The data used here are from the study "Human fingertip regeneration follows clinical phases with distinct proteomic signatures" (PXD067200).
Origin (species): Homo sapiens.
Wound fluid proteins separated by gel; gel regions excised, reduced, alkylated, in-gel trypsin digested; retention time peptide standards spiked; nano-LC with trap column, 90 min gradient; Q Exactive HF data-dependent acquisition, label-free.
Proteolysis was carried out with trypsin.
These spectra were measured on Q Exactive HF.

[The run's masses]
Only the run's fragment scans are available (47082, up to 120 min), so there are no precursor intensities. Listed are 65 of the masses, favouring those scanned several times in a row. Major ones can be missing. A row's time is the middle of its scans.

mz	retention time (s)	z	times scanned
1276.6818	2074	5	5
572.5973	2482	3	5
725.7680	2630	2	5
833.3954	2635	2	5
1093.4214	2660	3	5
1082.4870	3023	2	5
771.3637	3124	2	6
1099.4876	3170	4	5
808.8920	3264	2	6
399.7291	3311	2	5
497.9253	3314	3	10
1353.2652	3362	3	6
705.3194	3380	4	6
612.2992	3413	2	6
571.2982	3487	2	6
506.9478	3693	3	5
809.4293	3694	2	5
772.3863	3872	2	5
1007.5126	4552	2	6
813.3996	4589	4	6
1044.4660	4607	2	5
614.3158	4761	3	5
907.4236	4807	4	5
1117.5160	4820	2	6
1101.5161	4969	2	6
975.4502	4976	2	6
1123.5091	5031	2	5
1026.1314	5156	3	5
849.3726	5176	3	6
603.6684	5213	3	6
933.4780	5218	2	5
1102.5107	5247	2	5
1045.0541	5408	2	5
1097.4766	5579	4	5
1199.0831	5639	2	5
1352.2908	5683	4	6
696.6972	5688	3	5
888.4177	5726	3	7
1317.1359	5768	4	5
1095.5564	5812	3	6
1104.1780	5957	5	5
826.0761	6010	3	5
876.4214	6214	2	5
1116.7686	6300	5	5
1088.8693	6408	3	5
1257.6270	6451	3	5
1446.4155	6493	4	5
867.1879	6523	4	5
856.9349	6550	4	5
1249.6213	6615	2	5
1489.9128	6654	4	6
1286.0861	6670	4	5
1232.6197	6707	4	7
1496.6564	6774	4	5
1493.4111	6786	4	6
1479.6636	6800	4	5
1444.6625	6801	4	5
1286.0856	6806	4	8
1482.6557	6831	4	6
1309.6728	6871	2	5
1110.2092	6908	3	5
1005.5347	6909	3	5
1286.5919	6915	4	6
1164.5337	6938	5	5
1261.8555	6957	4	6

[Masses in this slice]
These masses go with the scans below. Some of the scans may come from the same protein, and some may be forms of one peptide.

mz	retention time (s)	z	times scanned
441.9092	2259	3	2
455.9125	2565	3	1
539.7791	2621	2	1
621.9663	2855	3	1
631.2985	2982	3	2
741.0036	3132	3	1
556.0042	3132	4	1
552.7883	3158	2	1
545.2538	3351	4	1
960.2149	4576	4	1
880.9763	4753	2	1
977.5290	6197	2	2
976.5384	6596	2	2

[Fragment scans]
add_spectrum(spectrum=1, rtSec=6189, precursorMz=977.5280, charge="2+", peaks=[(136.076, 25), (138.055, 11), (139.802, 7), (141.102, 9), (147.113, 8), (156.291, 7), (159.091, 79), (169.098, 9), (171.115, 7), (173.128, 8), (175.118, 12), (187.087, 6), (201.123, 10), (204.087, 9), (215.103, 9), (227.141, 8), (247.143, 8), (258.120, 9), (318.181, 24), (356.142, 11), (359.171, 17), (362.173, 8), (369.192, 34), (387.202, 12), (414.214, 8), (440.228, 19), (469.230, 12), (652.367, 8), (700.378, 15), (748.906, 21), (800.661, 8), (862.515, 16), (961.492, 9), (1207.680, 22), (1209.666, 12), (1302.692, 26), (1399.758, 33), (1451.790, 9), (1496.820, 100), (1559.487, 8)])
Peak assignments: 175.12: y1 | 862.52: y7 | 1302.69: y11 | 1399.76: y12 | 700.38: y12^2 | 1496.82: y13 | 748.91: y13^2 | 201.12: b2 | 387.20: b3 | 369.19: b3-H2O | 440.23: b4-H2O | 173.13: a2 | 141.10: int. AP-CO | 169.10: int. AP | 359.17: int. TWA | 159.09: Imm-W
ID: VTWAPPPS[Formyl]IDLTNFLVR
ID confidence: 35%
Lower-ranked matches: something else - 65%

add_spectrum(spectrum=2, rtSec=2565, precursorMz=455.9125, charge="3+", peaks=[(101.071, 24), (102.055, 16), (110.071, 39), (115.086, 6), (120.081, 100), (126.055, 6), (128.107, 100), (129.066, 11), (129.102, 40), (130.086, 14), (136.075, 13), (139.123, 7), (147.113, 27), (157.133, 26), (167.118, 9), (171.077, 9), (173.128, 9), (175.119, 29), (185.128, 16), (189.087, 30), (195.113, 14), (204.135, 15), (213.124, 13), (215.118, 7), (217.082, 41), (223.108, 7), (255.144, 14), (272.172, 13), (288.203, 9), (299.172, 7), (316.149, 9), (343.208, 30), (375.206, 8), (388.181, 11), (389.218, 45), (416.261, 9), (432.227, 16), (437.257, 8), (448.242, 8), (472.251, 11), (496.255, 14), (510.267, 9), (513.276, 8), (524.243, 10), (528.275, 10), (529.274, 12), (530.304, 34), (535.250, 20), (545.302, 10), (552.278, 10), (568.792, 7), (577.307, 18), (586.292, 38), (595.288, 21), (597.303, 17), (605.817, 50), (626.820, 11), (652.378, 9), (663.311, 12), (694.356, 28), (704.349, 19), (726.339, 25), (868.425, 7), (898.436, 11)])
Peak assignments: 175.12: y1 | 272.17: y2 | 343.21: y3 | 472.25: y4 | 529.27: y5 | 586.29: y6 | 898.44: y9 | 577.31: y11^2 | 605.82: y12^2 | 213.12: b2 | 652.38: b6 | 255.14: y2-NH3 | 568.79: y11-NH3^2 | 597.30: y12-NH3^2 | 195.11: b2-H2O | 128.11: a1 | 185.13: a2 | 101.07: Imm-Q | 102.06: Imm-E
ID: [Acetyl]-LGVRPSQGGEAPR
ID confidence: 85%
Lower-ranked matches: something else - 15%

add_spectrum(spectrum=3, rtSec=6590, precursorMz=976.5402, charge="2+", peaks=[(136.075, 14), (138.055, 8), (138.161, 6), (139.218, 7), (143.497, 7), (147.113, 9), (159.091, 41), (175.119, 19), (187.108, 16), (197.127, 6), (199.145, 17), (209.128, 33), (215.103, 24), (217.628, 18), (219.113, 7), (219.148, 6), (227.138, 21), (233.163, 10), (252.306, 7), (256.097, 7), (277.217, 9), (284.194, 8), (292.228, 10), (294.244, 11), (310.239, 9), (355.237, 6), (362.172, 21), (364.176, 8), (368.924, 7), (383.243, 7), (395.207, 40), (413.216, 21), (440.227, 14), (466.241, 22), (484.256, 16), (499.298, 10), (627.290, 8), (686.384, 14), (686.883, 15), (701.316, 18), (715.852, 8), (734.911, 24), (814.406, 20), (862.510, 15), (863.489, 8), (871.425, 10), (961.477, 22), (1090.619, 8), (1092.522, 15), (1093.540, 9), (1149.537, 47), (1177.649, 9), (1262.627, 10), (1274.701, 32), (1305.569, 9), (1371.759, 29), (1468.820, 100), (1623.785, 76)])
Peak assignments: 175.12: y1 | 862.51: y7 | 1090.62: y9 | 1177.65: y10 | 1274.70: y11 | 1371.76: y12 | 686.38: y12^2 | 1468.82: y13 | 734.91: y13^2 | 227.14: b2 | 413.22: b3 | 484.26: b4 | 209.13: b2-H2O | 395.21: b3-H2O | 466.24: b4-H2O | 199.15: a2 | 159.09: Imm-W | 686.88: y12^2 M+1
ID: [Delta:H(2)C(2)]-VTWAPPPSIDLTNFLVR
ID confidence: 80%
Lower-ranked matches: something else - 20%

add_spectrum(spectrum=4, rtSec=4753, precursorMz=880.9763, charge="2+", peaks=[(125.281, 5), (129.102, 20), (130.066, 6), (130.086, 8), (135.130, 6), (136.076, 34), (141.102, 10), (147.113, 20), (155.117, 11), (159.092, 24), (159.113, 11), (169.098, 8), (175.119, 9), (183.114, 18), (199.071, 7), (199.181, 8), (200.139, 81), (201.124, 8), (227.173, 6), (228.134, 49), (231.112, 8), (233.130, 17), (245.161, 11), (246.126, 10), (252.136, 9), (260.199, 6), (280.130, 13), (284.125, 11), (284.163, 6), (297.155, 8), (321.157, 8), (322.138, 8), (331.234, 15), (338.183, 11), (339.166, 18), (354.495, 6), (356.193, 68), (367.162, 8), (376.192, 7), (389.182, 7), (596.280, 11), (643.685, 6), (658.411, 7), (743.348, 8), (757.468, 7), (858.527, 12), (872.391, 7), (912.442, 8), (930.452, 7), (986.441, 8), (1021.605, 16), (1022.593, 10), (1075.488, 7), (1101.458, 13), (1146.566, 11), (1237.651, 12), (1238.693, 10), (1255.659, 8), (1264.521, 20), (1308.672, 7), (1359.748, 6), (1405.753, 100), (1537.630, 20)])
Peak assignments: 147.11: y1 | 260.20: y2 | 331.23: y3 | 658.41: y6 | 858.53: y8 | 1237.65: y11 | 1405.75: y13 | 228.13: b2 | 356.19: b3 | 129.10: y1-H2O | 130.09: y1-NH3 | 338.18: b3-H2O | 339.17: b3-NH3 | 200.14: a2 | 141.10: int. PA-CO | 169.10: int. PA | 183.11: int. TV-H2O | 201.12: int. TV | 297.16: int. QPA | 136.08: Imm-Y
ID: NLQPASEYTVS[Formyl]LVAIK
ID confidence: 85%
Lower-ranked matches: something else - 15%

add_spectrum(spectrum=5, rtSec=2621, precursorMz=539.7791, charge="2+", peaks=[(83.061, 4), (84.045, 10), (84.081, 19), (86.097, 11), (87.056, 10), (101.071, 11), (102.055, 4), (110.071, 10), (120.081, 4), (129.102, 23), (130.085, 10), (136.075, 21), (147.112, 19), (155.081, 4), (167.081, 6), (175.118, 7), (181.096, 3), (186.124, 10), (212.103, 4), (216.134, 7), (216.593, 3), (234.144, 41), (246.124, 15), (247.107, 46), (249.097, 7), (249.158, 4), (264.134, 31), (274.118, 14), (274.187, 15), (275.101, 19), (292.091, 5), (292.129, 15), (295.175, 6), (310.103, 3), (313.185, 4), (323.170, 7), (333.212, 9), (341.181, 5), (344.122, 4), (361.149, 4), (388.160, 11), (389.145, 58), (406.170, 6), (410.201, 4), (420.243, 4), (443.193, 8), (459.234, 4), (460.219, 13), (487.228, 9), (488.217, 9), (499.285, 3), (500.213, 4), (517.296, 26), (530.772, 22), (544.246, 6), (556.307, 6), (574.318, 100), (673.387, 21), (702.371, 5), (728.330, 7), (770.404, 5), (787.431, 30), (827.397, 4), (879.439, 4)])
Peak assignments: 147.11: y1 | 234.14: y2 | 333.21: y3 | 420.24: y4 | 517.30: y5 | 574.32: y6 | 673.39: y7 | 787.43: y8 | 292.13: b2 | 406.17: b3 | 129.10: y1-H2O | 130.09: y1-NH3 | 216.13: y2-H2O | 499.29: y5-H2O | 556.31: y6-H2O | 770.40: y8-NH3 | 274.12: b2-H2O | 275.10: b2-NH3 | 388.16: b3-H2O | 389.15: b3-NH3 | 487.23: b4-H2O | 488.22: b4-NH3 | 544.25: b5-H2O | 728.33: b7-H2O | 827.40: b8-H2O | 101.07: a1 | 264.13: a2 | 530.77: p-H2O^2 | 155.08: int. GP | 341.18: int. VGPS | 84.05: Imm-Q-NH3 | 84.08: Imm-K-NH3 | 87.06: Imm-N | 136.08: Imm-Y
ID: QYNVGPSVSK
ID confidence: 99%
Lower-ranked matches: none

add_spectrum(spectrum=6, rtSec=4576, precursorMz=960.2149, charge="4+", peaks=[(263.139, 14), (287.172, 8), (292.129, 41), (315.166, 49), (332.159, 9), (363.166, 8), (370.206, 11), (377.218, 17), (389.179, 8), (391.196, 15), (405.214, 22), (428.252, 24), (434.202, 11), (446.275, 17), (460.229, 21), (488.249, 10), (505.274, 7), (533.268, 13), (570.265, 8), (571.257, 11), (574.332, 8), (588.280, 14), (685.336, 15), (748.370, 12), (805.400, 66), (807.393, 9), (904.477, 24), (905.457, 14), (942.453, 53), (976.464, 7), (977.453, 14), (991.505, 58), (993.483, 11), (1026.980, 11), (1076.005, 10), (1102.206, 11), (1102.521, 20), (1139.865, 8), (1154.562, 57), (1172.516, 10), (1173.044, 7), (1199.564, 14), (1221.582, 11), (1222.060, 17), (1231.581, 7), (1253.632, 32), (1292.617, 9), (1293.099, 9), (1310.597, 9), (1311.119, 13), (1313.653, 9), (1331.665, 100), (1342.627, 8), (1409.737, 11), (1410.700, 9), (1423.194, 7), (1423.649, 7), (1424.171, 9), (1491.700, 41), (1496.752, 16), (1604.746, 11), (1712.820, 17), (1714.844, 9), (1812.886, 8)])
Peak assignments: none
ID: no reliable match

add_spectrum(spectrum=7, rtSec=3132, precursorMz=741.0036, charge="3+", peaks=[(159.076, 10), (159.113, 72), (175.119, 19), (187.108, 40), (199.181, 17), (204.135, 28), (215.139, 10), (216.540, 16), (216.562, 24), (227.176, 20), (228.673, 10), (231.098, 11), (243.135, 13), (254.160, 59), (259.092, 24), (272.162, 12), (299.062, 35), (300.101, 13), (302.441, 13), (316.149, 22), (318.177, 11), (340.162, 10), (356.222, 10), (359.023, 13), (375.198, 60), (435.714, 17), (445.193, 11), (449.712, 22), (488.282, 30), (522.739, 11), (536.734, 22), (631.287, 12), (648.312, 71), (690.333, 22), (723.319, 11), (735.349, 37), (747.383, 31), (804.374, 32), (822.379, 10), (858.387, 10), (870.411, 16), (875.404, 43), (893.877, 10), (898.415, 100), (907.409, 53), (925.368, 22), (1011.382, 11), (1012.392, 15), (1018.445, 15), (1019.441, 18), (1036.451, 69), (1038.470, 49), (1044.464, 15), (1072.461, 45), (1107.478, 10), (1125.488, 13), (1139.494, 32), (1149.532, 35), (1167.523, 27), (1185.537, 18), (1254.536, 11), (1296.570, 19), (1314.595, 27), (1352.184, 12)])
Peak assignments: none
ID: no confident match

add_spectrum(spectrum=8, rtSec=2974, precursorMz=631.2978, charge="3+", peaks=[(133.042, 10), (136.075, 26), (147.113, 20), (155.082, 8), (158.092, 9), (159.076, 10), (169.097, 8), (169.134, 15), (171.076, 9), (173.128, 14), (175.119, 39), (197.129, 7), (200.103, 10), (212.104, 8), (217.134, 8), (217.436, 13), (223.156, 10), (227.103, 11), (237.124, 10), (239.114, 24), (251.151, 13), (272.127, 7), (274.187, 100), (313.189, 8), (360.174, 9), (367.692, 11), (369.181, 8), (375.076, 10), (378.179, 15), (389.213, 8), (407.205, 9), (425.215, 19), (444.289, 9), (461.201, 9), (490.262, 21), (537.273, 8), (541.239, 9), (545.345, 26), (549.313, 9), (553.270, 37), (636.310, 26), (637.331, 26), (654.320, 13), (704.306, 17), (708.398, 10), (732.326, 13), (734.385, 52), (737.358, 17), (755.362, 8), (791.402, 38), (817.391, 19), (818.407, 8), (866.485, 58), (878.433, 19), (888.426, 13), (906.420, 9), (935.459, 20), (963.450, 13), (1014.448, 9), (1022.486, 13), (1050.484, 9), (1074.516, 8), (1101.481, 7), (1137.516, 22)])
Peak assignments: 175.12: y1 | 274.19: y2 | 389.21: y3 | 490.26: y4 | 637.33: y5 | 734.39: y6 | 367.69: y6^2 | 791.40: y7 | 878.43: y8 | 935.46: y9 | 1022.49: y10 | 1137.52: y11 | 239.11: b2 | 425.22: b4 | 553.27: b5 | 654.32: b6 | 755.36: b7 | 1014.45: b10 | 1101.48: b11 | 158.09: y1-NH3 | 237.12: y4-NH3^2 | 407.21: b4-H2O | 636.31: b6-H2O | 737.36: b7-H2O | 369.18: b7-H2O^2 | 155.08: int. GP | 461.20: int. PFTD
ID: HTSVQTTS[Formyl]SGSGPFTDVR
ID confidence: 45%
Lower-ranked matches: HTSVQTTSS[Formyl]GSGPFTDVR - 40%
Same sequence; the site is what is uncertain.

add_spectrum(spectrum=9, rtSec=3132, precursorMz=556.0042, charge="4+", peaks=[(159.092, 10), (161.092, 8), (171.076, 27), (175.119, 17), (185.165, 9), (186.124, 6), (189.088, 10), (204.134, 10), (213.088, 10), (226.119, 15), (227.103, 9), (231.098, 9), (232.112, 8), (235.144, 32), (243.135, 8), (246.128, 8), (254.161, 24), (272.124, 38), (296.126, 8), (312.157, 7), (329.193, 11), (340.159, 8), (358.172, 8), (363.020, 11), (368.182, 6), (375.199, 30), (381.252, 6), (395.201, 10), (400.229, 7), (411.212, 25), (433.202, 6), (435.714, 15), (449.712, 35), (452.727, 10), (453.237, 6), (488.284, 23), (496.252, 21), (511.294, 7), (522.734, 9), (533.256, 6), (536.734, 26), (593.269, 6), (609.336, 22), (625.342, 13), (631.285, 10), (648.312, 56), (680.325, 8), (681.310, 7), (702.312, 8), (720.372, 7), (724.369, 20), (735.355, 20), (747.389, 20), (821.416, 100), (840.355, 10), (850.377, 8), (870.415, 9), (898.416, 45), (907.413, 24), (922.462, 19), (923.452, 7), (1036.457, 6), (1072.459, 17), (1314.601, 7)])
Peak assignments: none
ID: unknown

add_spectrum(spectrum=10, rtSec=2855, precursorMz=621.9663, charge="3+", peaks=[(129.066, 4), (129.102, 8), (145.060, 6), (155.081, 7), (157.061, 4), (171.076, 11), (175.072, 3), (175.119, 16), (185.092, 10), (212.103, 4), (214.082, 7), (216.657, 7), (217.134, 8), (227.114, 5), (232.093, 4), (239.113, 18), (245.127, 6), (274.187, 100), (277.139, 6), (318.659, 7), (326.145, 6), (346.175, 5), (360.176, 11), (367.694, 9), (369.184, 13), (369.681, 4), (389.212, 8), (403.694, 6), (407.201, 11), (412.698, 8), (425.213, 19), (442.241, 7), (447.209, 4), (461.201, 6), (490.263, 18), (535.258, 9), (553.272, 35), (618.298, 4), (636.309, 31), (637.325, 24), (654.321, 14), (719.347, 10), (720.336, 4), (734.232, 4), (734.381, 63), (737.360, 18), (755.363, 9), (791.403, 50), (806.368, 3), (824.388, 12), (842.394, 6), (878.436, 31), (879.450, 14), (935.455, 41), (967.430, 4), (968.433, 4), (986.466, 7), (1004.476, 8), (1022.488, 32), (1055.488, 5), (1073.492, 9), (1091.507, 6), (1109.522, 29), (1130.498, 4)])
Peak assignments: 175.12: y1 | 274.19: y2 | 389.21: y3 | 490.26: y4 | 637.33: y5 | 734.38: y6 | 367.69: y6^2 | 791.40: y7 | 878.44: y8 | 935.46: y9 | 1022.49: y10 | 1109.52: y11 | 720.34: y14^2 | 239.11: b2 | 326.15: b3 | 425.21: b4 | 553.27: b5 | 277.14: b5^2 | 654.32: b6 | 755.36: b7 | 842.39: b8 | 1073.49: b11 | 1130.50: b12 | 1004.48: y10-H2O | 1091.51: y11-H2O | 407.20: b4-H2O | 535.26: b5-H2O | 636.31: b6-H2O | 318.66: b6-H2O^2 | 737.36: b7-H2O | 369.18: b7-H2O^2 | 824.39: b8-H2O | 412.70: b8-H2O^2 | 968.43: b10-H2O | 145.06: int. SG | 155.08: int. GP | 157.06: int. SS-H2O | 175.07: int. SS | 214.08: int. SSG-H2O | 217.13: int. PF-CO | 232.09: int. SSG | 245.13: int. PF | 346.18: int. PFT | 461.20: int. PFTD
ID: HTSVQTTSSGSGPFTDVR
ID confidence: 99%
Lower-ranked matches: none

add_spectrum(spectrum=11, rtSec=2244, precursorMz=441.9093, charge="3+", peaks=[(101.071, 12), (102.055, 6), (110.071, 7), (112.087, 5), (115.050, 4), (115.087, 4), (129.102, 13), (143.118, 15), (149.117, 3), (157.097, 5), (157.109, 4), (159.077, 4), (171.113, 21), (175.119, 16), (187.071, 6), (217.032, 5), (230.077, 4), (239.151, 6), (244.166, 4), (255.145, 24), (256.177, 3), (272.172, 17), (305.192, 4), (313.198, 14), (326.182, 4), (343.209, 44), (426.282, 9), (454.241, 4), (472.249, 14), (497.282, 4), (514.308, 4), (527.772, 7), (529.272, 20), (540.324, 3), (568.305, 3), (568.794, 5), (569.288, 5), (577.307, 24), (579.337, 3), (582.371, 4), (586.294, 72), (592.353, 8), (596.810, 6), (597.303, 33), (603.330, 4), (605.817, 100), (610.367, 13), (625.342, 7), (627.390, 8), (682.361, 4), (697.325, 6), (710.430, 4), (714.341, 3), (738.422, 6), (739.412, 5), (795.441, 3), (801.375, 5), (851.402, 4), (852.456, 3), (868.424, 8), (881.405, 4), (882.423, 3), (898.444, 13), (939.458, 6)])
Compared with scan 2, this peptide measures about 42.01 Da lighter. Shared peaks include that scan's y2, y3, y4, y5, y6, y9, y11^2 and y12^2. Shifted by that mass: scan 2's b2 to 171.11, b6 to 610.37.
Peak assignments: 175.12: y1 | 272.17: y2 | 343.21: y3 | 472.25: y4 | 529.27: y5 | 586.29: y6 | 801.38: y8 | 898.44: y9 | 527.77: y10^2 | 577.31: y11^2 | 605.82: y12^2 | 171.11: b2 | 426.28: b4 | 610.37: b6 | 738.42: b7 | 795.44: b8 | 157.11: y1-H2O | 255.15: y2-NH3 | 326.18: y3-NH3 | 454.24: y4-H2O | 697.33: y7-NH3 | 881.41: y9-NH3 | 568.31: y11-H2O^2 | 568.79: y11-NH3^2 | 596.81: y12-H2O^2 | 597.30: y12-NH3^2 | 592.35: b6-H2O | 143.12: a2 | 582.37: a6 | 710.43: a7 | 115.05: int. GG | 129.10: int. GV-CO | 157.10: int. GV | 159.08: int. GE-CO | 187.07: int. GE | 256.18: int. VR | 313.20: int. GVR | 101.07: Imm-Q | 102.06: Imm-E | 112.09: Imm-R-NH3
ID: LGVRPSQGGEAPR
ID confidence: 99%
Lower-ranked matches: none

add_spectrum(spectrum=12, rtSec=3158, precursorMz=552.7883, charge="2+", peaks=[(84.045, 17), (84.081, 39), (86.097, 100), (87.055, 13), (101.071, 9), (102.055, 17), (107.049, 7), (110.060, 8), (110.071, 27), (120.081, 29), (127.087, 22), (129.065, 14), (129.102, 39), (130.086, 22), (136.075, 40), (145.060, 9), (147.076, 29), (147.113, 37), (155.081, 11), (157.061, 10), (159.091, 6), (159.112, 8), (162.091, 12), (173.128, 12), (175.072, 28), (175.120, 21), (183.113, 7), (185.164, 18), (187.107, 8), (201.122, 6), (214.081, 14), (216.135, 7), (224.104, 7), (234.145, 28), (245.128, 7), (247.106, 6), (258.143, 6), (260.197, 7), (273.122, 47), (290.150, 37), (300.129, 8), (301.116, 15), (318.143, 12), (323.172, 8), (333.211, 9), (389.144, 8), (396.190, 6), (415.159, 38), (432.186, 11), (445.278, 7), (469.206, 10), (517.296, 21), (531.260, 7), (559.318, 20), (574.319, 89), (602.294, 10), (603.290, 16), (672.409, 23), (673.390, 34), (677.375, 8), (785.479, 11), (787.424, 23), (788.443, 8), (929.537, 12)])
Compared with scan 5, the neutral mass is about 26.02 Da heavier. The peaks in common include scan 5's y1, y2, y3, y5, y6, y7 and y8. Moved by the same mass: that scan's b2 to 318.14, b3 to 432.19.
Peak assignments: 147.11: y1 | 234.15: y2 | 333.21: y3 | 517.30: y5 | 574.32: y6 | 673.39: y7 | 787.42: y8 | 155.08: b1 | 318.14: b2 | 432.19: b3 | 531.26: b4 | 129.10: y1-H2O | 130.09: y1-NH3 | 216.14: y2-H2O | 300.13: b2-H2O | 301.12: b2-NH3 | 415.16: b3-NH3 | 127.09: a1 | 290.15: a2 | 84.05: Imm-Q-NH3 | 84.08: Imm-K-NH3 | 87.06: Imm-N | 101.07: Imm-Q | 136.08: Imm-Y
ID: [Delta:H(2)C(2)]-QYNVGPSVSK
ID confidence: 80%
Lower-ranked matches: something else - 20%

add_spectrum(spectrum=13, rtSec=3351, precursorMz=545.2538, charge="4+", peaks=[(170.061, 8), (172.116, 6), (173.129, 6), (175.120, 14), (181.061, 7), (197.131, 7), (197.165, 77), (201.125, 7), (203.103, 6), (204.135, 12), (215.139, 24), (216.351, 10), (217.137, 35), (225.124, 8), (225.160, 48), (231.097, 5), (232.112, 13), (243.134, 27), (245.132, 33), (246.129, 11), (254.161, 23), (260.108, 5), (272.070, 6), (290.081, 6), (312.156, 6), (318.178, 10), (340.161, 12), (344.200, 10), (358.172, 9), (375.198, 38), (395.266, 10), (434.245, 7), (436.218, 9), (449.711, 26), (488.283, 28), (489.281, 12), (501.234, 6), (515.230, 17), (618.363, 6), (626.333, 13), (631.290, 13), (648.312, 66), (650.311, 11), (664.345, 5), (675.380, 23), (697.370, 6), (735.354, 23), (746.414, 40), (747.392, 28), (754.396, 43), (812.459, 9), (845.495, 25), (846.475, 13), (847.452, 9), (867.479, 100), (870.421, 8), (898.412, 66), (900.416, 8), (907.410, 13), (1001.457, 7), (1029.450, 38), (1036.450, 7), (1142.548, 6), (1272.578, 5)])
Peak assignments: 204.14: y2 | 318.18: y3 | 375.20: y4 | 488.28: y5 | 648.31: y6 | 747.39: y7 | 907.41: y8 | 1036.45: y9 | 254.16: b2 | 735.35: b7 | 898.41: b8 | 449.71: b8^2 | 1029.45: b9 | 515.23: b9^2 | 1142.55: b10 | 358.17: y4-NH3 | 631.29: y6-NH3 | 870.42: a8 | 1001.46: a9
ID: RPHETGGYMLEC[Carbamidomethyl]VC[Carbamidomethyl]LGNGK
ID confidence: 99%
Lower-ranked matches: none

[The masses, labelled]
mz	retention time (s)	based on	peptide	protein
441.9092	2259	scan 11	LGVRPSQGGEAPR	FN1
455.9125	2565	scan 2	[Acetyl]-LGVRPSQGGEAPR	FN1
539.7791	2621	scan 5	QYNVGPSVSK	FN1
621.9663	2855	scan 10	HTSVQTTSSGSGPFTDVR	FN1
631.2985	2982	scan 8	HTSVQTTS[Formyl]SGSGPFTDVR (site uncertain)	FN1
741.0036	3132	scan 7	unknown	-
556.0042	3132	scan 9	unknown	-
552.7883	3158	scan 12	[Delta:H(2)C(2)]-QYNVGPSVSK (uncertain)	FN1, if the peptide is right
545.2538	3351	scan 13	RPHETGGYMLEC[Carbamidomethyl]VC[Carbamidomethyl]LGNGK	FN1
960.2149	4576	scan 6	unknown	-
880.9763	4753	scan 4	NLQPASEYTVS[Formyl]LVAIK	FN1
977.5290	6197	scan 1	VTWAPPPS[Formyl]IDLTNFLVR (only a guess)	FN1, if the peptide is right
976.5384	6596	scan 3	[Delta:H(2)C(2)]-VTWAPPPSIDLTNFLVR (uncertain)	FN1, if the peptide is right

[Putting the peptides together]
- Scans 2, 4, 5, 8, 10, 11 and 13: 5 peptides of Fibronectin (FN1, P02751). These scans cover residues 156-174, 273-290, 1041-1050, 1055-1070 and 1117-1129 of its 2477 residues. Scans 1, 3 and 12 may belong here too.